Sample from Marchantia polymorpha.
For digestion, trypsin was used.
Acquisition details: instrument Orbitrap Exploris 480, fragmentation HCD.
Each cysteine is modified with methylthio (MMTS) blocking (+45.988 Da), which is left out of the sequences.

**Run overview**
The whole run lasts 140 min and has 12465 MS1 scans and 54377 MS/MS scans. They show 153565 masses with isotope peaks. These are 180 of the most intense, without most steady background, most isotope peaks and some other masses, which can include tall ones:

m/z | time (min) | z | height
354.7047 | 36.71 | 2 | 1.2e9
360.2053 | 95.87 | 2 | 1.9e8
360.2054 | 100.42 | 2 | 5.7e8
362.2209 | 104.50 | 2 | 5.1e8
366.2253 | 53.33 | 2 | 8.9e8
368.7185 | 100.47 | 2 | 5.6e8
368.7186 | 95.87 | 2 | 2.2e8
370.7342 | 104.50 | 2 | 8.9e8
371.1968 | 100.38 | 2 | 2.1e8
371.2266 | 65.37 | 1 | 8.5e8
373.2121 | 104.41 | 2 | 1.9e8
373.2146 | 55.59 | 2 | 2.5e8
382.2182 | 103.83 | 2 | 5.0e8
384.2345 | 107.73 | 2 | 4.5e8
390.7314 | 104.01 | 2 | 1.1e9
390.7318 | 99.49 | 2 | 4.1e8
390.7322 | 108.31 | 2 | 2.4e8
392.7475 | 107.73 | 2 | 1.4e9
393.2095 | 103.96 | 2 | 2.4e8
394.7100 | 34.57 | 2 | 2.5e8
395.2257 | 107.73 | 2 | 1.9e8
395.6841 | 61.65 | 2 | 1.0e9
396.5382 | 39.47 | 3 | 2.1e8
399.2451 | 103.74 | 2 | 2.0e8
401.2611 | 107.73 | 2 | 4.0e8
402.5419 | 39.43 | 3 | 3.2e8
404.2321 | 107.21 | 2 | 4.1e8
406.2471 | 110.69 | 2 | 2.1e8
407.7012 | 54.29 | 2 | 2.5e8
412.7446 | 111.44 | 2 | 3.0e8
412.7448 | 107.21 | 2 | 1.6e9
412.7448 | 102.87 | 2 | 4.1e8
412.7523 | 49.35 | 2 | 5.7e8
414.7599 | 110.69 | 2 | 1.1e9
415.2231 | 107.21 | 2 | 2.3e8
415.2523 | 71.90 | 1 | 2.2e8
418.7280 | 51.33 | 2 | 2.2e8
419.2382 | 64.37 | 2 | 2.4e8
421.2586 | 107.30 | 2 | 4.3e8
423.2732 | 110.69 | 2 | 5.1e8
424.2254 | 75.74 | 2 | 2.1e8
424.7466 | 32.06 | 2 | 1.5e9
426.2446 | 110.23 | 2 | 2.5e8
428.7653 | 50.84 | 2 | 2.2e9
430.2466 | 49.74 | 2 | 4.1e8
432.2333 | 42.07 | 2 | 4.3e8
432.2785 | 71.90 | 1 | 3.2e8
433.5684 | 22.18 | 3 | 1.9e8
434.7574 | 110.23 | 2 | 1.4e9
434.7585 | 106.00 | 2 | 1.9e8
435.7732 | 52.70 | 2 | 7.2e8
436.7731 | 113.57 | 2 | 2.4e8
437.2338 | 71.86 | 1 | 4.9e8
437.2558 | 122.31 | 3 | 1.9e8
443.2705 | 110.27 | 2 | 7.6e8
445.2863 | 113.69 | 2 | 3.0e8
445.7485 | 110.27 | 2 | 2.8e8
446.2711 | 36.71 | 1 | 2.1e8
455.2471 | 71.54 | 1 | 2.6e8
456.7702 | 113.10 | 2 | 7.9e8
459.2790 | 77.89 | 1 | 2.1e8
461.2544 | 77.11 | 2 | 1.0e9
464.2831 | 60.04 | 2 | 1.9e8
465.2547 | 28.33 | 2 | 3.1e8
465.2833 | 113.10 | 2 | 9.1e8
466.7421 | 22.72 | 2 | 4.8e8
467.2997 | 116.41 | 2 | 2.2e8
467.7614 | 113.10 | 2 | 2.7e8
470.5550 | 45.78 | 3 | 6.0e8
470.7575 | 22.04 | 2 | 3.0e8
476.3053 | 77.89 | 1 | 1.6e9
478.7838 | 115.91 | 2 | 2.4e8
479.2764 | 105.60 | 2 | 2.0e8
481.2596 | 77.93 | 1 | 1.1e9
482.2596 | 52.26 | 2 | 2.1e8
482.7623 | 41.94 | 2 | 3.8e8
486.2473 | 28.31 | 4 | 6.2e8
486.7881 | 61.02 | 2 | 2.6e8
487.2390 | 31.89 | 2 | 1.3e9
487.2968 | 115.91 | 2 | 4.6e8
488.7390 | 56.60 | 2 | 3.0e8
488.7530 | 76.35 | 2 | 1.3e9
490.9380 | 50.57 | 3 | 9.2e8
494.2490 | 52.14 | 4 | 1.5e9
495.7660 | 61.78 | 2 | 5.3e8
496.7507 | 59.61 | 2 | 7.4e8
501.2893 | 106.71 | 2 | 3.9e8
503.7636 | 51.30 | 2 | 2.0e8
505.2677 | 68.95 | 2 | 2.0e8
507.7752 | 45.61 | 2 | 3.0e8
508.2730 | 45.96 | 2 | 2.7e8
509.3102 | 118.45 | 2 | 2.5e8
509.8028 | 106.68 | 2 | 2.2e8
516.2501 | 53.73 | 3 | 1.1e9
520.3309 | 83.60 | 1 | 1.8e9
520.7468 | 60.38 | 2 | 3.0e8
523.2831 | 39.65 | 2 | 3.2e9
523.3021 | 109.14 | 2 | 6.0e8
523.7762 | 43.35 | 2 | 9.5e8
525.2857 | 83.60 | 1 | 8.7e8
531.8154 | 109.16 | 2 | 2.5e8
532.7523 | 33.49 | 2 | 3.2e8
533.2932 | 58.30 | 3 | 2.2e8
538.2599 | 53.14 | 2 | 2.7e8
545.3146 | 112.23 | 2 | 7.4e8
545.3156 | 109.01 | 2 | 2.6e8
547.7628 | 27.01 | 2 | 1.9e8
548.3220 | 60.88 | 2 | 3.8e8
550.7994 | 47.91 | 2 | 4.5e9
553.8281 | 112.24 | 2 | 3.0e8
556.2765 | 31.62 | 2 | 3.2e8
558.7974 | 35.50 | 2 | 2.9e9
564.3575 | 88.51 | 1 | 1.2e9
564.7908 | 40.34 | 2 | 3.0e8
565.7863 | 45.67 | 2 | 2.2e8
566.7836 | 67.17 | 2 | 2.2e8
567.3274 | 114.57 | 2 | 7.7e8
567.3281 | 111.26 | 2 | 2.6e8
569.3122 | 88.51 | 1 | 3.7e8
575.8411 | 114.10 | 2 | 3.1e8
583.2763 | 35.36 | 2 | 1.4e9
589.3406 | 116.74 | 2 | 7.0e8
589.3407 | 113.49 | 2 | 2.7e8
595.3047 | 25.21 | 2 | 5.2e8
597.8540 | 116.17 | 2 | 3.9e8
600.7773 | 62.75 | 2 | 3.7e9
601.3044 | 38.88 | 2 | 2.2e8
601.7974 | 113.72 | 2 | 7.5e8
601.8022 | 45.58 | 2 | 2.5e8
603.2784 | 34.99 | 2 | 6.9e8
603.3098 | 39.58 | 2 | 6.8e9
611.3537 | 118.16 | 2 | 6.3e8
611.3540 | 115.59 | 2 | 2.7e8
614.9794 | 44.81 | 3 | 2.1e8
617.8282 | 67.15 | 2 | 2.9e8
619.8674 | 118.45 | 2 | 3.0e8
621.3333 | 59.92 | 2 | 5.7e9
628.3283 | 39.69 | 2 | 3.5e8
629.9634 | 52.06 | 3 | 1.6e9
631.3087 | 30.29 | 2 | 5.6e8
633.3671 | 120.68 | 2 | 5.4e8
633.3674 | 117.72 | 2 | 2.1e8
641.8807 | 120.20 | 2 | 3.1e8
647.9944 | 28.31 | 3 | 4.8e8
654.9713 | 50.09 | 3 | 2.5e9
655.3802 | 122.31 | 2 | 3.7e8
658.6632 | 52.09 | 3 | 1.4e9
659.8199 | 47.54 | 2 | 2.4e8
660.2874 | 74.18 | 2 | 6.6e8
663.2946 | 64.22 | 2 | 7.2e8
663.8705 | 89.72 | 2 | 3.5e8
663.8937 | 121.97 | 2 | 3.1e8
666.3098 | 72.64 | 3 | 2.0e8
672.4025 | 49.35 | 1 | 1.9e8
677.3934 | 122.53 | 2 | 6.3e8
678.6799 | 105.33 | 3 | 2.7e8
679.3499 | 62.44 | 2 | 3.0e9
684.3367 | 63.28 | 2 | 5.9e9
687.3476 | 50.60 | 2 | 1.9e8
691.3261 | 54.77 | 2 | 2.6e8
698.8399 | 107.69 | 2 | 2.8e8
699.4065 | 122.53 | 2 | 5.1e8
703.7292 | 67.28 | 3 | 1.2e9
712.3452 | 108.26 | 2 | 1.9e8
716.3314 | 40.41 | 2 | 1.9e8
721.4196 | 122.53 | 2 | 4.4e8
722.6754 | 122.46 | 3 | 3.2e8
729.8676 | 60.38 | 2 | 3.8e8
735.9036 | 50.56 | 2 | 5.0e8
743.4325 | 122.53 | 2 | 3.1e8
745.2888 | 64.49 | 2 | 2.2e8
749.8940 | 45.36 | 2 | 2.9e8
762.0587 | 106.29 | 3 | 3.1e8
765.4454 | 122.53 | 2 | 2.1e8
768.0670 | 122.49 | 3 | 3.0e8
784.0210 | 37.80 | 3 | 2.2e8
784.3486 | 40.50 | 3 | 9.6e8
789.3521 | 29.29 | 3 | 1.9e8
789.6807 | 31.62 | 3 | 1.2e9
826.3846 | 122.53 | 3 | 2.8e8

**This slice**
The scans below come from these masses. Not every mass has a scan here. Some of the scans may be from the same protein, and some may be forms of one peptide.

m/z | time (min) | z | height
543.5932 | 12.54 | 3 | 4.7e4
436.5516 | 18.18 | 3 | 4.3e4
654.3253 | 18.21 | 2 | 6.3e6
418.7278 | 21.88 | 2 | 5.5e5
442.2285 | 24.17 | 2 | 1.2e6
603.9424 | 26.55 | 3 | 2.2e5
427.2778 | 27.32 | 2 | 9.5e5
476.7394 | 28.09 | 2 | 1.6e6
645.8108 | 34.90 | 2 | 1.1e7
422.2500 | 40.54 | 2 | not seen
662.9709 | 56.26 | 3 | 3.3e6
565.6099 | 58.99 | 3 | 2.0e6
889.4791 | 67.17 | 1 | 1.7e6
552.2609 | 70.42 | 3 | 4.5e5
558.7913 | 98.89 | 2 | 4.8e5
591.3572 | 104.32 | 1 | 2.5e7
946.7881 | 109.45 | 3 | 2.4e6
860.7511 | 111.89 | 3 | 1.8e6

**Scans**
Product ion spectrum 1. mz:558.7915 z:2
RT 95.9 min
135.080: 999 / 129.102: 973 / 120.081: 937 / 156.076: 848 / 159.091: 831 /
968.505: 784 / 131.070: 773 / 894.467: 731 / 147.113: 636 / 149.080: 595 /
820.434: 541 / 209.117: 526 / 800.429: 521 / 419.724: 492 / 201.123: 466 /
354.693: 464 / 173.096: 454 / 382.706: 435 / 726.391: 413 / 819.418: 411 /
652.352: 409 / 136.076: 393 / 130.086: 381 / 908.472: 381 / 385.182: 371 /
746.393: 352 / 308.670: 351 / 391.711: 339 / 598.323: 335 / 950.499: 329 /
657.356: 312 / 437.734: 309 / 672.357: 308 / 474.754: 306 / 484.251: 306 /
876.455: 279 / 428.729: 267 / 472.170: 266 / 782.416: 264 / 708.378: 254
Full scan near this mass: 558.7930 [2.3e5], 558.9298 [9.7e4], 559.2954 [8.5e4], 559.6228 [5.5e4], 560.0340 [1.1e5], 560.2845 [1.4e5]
Suggested sequence: none found

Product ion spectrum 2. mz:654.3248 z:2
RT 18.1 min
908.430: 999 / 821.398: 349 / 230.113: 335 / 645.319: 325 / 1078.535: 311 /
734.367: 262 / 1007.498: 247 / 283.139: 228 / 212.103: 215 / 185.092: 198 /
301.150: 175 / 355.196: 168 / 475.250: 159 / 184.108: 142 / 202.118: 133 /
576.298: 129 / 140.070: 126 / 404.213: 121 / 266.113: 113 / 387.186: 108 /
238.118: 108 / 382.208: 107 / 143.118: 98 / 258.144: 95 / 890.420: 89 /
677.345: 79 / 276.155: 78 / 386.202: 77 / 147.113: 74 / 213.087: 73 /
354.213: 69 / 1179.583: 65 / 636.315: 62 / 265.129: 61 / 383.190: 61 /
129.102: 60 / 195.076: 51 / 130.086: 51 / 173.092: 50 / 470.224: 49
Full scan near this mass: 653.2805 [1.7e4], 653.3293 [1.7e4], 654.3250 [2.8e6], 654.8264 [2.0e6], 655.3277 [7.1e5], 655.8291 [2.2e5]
Suggested sequence: QTAVSSGTTAQEK (secure)
Peak labels:
ion	m/z
y1-18	129.10
y1-17	130.09
y1	147.11
int. TA	173.09
a2	202.12
b2-18	212.10
b2-17	213.09
b2	230.11
y2-18	258.14
y2	276.16
b3-18	283.14
b3	301.15
b4-18	382.21
b4-17	383.19
y3-18	386.20
y3-17	387.19
y3	404.21
b5-17	470.22
y4	475.25
y5	576.30
parent-18^2+	645.32
y6	677.35
y7	734.37
y8	821.40
y9-18	890.42
y9	908.43
y10	1007.50
y11	1078.54
y12	1179.58

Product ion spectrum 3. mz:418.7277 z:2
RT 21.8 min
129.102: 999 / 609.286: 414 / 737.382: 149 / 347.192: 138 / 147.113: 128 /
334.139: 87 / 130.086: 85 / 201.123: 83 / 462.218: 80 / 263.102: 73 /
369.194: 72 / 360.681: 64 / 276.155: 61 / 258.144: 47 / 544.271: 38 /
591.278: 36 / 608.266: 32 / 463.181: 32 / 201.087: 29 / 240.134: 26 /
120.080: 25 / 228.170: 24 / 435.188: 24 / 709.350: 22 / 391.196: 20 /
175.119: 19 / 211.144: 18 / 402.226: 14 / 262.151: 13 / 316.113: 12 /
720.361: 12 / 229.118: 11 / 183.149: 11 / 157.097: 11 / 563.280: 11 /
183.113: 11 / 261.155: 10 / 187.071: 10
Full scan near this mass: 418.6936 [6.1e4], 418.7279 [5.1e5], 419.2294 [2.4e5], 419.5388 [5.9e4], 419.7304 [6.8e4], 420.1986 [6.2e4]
Suggested sequence: VKFDAEK (secure)
Peak labels:
ion	m/z
immonium F	120.08
y1-18	129.10
y1-17	130.09
y1	147.11
int. DA	187.07
int. AE	201.09
b2-17	211.14
b2	228.17
y2-18	258.14
int. FD	263.10
y2	276.16
int. DAE	316.11
int. FDA	334.14
y3	347.19
y6-17^2+	360.68
y6^2+	369.19
int. KFD	391.20
y4	462.22
int. FDAE	463.18
b5-17	544.27
y5-18	591.28
y5	609.29
y6-17	720.36
y6	737.38

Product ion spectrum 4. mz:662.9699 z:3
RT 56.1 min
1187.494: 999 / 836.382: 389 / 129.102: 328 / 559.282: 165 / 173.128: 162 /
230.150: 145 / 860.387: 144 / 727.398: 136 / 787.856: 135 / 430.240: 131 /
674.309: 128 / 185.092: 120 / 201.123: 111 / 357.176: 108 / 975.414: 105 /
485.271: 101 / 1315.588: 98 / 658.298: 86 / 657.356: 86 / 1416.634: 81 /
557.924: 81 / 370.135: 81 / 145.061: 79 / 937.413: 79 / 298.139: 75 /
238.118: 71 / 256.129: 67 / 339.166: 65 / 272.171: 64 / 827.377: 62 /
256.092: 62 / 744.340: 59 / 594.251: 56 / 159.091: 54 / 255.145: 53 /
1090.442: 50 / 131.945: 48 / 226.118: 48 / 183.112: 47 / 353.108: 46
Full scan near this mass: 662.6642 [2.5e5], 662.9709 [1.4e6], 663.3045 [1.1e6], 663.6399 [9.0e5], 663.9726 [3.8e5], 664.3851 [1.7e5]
Suggested sequence: ISDPSATKPDDWDESAPR (secure)
Peak labels:
ion	m/z
immonium W	159.09
a2	173.13
b2-18	183.11
int. PS	185.09
b2	201.12
int. TK	230.15
int. PSA-18	238.12
y2-17	255.15
int. PSA	256.13
y2	272.17
b3-18	298.14
int. PSAT	357.18
y4	430.24
int. PSATK	485.27
y15^3+	557.92
y5	559.28
y10^2+	594.25
y11^2+	658.30
y6	674.31
y13^2+	744.34
y14^2+	787.86
y15-18^2+	827.38
y15^2+	836.38
y7	860.39
y17^2+	937.41
y8	975.41
y9	1090.44
y10	1187.49
y11	1315.59
y12	1416.63

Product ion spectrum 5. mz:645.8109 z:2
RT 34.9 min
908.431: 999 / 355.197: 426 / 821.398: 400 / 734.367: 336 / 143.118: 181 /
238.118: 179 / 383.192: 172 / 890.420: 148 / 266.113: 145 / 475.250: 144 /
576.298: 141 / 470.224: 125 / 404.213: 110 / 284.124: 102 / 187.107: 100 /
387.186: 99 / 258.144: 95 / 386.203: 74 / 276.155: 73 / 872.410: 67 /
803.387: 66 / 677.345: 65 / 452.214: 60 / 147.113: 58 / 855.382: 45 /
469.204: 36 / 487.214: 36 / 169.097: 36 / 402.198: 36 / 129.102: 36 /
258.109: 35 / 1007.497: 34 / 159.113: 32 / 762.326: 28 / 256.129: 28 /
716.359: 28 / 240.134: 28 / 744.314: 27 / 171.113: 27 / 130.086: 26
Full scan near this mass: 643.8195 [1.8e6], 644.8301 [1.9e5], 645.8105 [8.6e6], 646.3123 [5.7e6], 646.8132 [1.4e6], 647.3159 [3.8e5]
Relative to scan 2, the neutral mass is about 17.03 Da lighter. The peaks in common include that scan's y3, y4, y5, y6, y7, y8, y9 and y10. Moved by the same mass: that scan's b3 to 284.12.
Suggested sequence: [Gln->pyro-Glu]-QTAVSSGTTAQEK (secure)
Peak labels:
ion	m/z
y1-18	129.10
y1-17	130.09
int. AV-28	143.12
y1	147.11
int. VS-28	159.11
int. VS-18	169.10
int. AV	171.11
int. VS	187.11
a3	256.13
int. QE	258.11
y2-18	258.14
b3-18	266.11
y2	276.16
b3	284.12
a4	355.20
b4	383.19
y3-18	386.20
y3-17	387.19
y8-18^2+	402.20
y3	404.21
b5-18	452.21
b5	470.22
y4	475.25
y5	576.30
y6	677.35
y7-18	716.36
y7	734.37
y8-18	803.39
y8	821.40
y9-18	890.42
y9	908.43
y10	1007.50

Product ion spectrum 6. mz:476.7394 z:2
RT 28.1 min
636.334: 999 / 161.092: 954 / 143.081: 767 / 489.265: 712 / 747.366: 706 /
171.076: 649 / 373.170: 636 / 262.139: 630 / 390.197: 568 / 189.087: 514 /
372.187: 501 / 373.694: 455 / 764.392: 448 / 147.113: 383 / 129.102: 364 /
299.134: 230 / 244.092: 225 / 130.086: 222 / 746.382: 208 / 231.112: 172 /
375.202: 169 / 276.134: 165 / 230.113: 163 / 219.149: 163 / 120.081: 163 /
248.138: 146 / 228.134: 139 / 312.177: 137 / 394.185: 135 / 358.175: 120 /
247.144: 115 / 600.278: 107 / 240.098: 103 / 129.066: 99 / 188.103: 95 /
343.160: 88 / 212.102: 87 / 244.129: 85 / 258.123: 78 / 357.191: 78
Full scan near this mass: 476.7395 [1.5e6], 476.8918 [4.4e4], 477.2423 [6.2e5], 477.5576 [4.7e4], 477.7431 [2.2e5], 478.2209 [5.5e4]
Suggested sequence: STQFVQDK (secure)
Peak labels:
ion	m/z
immonium F	120.08
y1-18	129.10
y1-17	130.09
y1	147.11
a2	161.09
b2-18	171.08
b2	189.09
int. TQ-18	212.10
int. FV-28	219.15
int. VQ	228.13
int. TQ	230.11
int. QD	244.09
y2-18	244.13
int. FV	247.14
int. QF-28	248.14
y2	262.14
int. QF	276.13
b3-18	299.13
int. VQD	343.16
y3-18	372.19
y3-17	373.17
y6-18^2+	373.69
int. QFV	375.20
y3	390.20
y4	489.27
y5	636.33
y6-18	746.38
y6-17	747.37
y6	764.39

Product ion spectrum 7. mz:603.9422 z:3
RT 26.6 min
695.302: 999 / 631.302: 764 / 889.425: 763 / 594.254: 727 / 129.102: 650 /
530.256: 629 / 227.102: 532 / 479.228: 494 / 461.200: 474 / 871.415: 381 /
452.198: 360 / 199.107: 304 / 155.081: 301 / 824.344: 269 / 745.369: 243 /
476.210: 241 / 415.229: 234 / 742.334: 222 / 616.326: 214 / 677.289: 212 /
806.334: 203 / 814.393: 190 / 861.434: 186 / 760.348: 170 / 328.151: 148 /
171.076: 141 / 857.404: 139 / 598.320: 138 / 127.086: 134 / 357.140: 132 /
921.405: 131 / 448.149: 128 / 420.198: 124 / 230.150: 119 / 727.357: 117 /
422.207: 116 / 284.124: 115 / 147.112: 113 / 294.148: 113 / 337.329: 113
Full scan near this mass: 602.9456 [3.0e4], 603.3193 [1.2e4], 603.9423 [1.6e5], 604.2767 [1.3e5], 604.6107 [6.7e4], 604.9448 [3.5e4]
Suggested sequence: KLGESTESGPETN[Deamidated]GGAM[Oxidation]K (secure)
Peak labels:
ion	m/z
int. GP-28	127.09
y1-18	129.10
y1	147.11
int. GP	155.08
int. PE-28	199.11
int. PE	227.10
y2-64	230.15
int. GPE	284.12
y2	294.15
int. PET	328.15
y5-64	415.23
y4	422.21
y9-18^2+	452.20
y9^2+	461.20
y5	479.23
y6-64	530.26
y6	594.25
b6-18	598.32
b6	616.33
y7-64	631.30
y7-18	677.29
y7	695.30
b7-18	727.36
b7	745.37
y8-64	760.35
y8-18	806.33
b8-18	814.39
y8	824.34
y9-64	857.40
a9	861.43
b9-18	871.42
b9	889.43
y9	921.41

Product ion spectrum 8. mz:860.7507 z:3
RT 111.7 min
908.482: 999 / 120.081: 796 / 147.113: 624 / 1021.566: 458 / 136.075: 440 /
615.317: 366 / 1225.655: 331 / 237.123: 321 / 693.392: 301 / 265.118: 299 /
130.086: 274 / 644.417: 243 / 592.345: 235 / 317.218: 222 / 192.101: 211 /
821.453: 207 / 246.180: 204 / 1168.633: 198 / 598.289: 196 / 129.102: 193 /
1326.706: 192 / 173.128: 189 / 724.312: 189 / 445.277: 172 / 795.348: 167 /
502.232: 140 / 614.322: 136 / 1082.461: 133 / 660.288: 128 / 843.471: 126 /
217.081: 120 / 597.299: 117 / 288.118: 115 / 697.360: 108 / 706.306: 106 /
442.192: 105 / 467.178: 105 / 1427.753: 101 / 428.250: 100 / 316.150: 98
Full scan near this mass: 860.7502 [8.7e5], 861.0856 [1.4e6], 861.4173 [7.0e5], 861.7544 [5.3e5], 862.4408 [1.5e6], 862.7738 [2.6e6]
Suggested sequence: YTSDTGVAATDATTGFLSQTFQAVK (secure)
Peak labels:
ion	m/z
immonium F	120.08
y1-18	129.10
y1-17	130.09
immonium Y	136.08
y1	147.11
int. DT	217.08
a2	237.12
y2	246.18
b2	265.12
int. ATD	288.12
y3	317.22
y4-17	428.25
y4	445.28
b4	467.18
y5	592.35
y6	693.39
b7-18	706.31
b7	724.31
b8	795.35
y7	821.45
y8	908.48
y9	1021.57
b11	1082.46
y10	1168.63
y11	1225.66
y12	1326.71
y13	1427.75

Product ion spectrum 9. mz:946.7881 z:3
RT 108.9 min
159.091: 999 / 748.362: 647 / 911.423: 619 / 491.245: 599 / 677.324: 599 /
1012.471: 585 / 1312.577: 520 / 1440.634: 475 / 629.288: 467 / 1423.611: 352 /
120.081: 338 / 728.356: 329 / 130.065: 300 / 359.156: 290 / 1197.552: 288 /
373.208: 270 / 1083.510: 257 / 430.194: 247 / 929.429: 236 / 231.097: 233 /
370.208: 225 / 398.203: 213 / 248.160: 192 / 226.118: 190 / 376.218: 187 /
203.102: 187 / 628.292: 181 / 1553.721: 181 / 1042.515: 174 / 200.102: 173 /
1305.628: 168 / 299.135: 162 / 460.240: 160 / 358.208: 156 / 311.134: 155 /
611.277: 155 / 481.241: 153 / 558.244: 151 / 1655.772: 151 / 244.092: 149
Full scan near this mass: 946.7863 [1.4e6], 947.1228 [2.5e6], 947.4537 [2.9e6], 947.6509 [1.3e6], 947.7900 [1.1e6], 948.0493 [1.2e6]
Suggested sequence: TEQAQAVGSGIAATIQDNATYAWDQTK (secure)
Peak labels:
ion	m/z
immonium W	159.09
int. QA	200.10
a2	203.10
b2	231.10
int. QD	244.09
y2	248.16
y3-18	358.21
b3	359.16
int. AQAV	370.21
y3	376.22
b4	430.19
y4	491.25
b6-18	611.28
b6	629.29
y5	677.32
b7	728.36
y6	748.36
y7	911.42
b10	929.43
y8	1012.47
b11	1042.52
y9	1083.51
y10	1197.55
y11	1312.58
y12-17	1423.61
y12	1440.63
y13	1553.72

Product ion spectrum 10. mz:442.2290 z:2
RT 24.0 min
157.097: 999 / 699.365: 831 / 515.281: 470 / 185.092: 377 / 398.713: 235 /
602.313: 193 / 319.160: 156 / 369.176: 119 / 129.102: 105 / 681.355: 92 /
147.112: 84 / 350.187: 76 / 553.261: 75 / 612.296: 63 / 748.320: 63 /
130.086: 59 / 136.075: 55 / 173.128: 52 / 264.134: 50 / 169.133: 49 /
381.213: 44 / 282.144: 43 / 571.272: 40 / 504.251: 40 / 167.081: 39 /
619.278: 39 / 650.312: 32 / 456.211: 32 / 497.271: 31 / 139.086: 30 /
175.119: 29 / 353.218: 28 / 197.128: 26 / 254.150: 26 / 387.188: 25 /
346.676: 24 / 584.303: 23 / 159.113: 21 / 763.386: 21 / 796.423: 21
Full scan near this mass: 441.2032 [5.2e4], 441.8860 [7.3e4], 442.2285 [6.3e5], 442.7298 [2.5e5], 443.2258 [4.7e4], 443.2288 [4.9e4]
Suggested sequence: SPPSPVGDK (secure)
Peak labels:
ion	m/z
y1-18	129.10
y1-17	130.09
y1	147.11
a2	157.10
b2-18	167.08
int. PV-28	169.13
b2	185.09
int. PV	197.13
a3	254.15
b3-18	264.13
b3	282.14
y3	319.16
y7^2+	350.19
b4	369.18
int. PSPV	381.21
y8^2+	398.71
y5-18	497.27
y5	515.28
int. PSPVGD	553.26
y6-18	584.30
y6	602.31
y7-18	681.36
y7	699.37
y8	796.42

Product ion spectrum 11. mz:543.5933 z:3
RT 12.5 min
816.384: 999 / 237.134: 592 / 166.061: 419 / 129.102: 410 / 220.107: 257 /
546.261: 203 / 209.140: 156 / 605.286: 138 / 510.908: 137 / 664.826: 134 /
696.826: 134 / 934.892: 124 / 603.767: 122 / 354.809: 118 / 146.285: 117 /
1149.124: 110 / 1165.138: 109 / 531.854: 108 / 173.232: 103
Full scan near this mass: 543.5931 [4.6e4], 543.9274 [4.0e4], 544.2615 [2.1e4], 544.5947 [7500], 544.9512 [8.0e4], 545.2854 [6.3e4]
Suggested sequence: VHSVDM[Oxidation]KPNSDQGAK (probable)
Peak labels:
ion	m/z
y1-18	129.10
a2	209.14
b2	237.13
y10^2+	546.26
y11^2+	603.77
y6	605.29
y13-64^2+	664.83
y13^2+	696.83
y8	816.38

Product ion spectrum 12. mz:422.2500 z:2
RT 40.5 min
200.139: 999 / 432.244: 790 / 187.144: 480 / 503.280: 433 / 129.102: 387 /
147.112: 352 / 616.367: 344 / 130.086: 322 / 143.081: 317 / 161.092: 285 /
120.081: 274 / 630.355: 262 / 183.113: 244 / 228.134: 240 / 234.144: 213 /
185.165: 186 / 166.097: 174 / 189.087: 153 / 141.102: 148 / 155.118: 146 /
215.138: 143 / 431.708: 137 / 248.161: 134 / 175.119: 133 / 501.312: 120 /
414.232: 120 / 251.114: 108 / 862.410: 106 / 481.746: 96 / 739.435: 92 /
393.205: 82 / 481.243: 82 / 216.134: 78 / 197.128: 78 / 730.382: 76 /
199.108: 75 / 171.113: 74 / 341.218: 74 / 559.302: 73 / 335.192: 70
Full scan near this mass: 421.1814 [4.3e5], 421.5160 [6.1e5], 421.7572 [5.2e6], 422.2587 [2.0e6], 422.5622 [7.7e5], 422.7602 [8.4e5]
Suggested sequence: NLLAPTSK (secure)
Peak labels:
ion	m/z
y1-18	129.10
y1-17	130.09
y1	147.11
int. TS-28	161.09
int. PT-28	171.11
int. TS	189.09
int. PT	199.11
a2	200.14
y2-18	216.13
b2	228.13
y2	234.14
y3	335.19
b3	341.22
y4-18	414.23
y4	432.24
y5	503.28
y6	616.37

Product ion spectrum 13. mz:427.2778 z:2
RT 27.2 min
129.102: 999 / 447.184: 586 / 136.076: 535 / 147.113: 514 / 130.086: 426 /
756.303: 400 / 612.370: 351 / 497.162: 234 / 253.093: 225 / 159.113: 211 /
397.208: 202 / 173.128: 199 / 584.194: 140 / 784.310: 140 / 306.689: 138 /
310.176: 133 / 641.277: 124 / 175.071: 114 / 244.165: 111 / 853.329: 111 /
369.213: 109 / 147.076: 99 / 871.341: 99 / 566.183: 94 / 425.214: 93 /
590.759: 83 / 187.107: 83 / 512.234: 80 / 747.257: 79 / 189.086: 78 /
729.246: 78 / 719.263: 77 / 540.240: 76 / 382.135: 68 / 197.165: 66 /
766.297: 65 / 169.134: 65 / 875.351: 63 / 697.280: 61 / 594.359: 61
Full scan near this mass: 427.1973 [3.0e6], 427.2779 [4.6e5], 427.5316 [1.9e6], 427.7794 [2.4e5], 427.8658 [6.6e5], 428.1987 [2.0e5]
Suggested sequence: KLPVATPK (probable)
Peak labels:
ion	m/z
y1-18	129.10
y1-17	130.09
y1	147.11
y2	244.17
y6^2+	306.69
int. PVAT	369.21
y6-18	594.36
y6	612.37

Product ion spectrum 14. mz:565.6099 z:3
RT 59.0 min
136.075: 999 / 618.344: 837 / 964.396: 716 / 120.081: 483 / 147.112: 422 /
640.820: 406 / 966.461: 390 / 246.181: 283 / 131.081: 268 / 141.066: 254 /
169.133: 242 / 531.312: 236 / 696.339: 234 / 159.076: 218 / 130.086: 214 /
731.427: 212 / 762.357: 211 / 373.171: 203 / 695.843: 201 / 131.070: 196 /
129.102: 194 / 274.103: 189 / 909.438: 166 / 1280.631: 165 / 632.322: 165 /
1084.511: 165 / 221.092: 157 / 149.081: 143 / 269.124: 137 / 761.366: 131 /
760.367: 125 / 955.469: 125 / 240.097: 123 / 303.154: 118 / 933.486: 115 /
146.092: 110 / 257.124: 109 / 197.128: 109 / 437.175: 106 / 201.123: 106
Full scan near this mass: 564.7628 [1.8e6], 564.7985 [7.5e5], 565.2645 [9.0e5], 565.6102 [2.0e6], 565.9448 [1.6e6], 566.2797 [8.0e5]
Suggested sequence: unassigned

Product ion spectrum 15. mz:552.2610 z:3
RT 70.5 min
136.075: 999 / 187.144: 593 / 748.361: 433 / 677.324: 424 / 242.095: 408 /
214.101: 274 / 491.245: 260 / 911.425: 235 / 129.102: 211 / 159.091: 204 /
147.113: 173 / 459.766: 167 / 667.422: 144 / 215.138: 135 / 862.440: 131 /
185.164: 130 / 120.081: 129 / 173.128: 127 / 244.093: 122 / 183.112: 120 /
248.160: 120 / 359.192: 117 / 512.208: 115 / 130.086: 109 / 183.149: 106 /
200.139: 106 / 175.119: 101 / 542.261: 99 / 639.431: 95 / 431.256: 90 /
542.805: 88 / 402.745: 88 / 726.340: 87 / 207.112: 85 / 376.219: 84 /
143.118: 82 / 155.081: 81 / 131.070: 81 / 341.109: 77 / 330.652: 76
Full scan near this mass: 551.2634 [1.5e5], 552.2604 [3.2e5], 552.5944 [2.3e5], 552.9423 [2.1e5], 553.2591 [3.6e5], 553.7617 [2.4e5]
Against scan 9, this peptide measures about 1183.58 Da lighter. Shared peaks include scan 9's y2, y3, y4, y5, y6 and y7.
Suggested sequence: TIQDNATYAWDQTK (secure)
Peak labels:
ion	m/z
y1-18	129.10
y1-17	130.09
immonium Y	136.08
y1	147.11
immonium W	159.09
a2	187.14
b2	215.14
int. QD	244.09
y2	248.16
y5-17^2+	330.65
y3-17	359.19
y3	376.22
y4	491.25
y9^2+	542.26
y5	677.32
b7-18	726.34
y6	748.36
y7	911.43

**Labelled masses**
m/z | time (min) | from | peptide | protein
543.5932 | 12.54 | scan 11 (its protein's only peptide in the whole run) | VHSVDM[Oxidation]KPNSDQGAK | CUE domain-containing protein (A0A176VWQ8) (rests on one peptide)
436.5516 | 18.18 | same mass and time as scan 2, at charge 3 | QTAVSSGTTAQEK | Uncharacterized protein (A0A176WJ48)
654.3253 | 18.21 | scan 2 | QTAVSSGTTAQEK | Uncharacterized protein (A0A176WJ48)
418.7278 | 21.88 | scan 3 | VKFDAEK | Calnexin homolog (A0AAF6B6Z2)
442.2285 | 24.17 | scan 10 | SPPSPVGDK | Calnexin homolog (A0AAF6B6Z2)
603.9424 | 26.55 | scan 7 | KLGESTESGPETN[Deamidated]GGAM[Oxidation]K | Uncharacterized protein (A0A176WCS6)
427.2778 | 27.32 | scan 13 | KLPVATPK | Uncharacterized protein (A0A176WCS6)
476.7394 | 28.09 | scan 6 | STQFVQDK | Uncharacterized protein (A0A176WJ48)
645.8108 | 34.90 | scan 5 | [Gln->pyro-Glu]-QTAVSSGTTAQEK | Uncharacterized protein (A0A176WJ48)
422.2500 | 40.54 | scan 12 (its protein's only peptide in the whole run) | NLLAPTSK | 4-coumarate--CoA ligase (A0AAF6ALN0) (rests on one peptide)
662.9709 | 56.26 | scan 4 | ISDPSATKPDDWDESAPR | Calnexin homolog (A0AAF6B6Z2)
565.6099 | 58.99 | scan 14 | unassigned | -
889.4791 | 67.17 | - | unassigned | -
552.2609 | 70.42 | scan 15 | TIQDNATYAWDQTK | Uncharacterized protein (A0A176WJ48)
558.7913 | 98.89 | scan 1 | unassigned | -
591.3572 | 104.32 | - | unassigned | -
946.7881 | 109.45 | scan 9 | TEQAQAVGSGIAATIQDNATYAWDQTK | Uncharacterized protein (A0A176WJ48)
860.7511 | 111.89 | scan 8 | YTSDTGVAATDATTGFLSQTFQAVK | Uncharacterized protein (A0A176WJ48)

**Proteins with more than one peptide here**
- Scans 2, 5, 6, 8, 9 and 15: 5 peptides of Uncharacterized protein (AXG93_1793s1280, A0A176WJ48). These scans cover residues 15-41, 47-54, 71-83 and 112-136 of its 156 residues.
- Scans 3, 4 and 10: 3 peptides of Calnexin homolog (Mp_4g06370, A0AAF6B6Z2). These scans cover residues 167-175, 236-253 and 399-405 of its 539 residues.
- Scans 7 and 13: 2 peptides of Uncharacterized protein (AXG93_2018s1470, A0A176WCS6). These scans cover residues 444-451 and 508-525 of its 558 residues.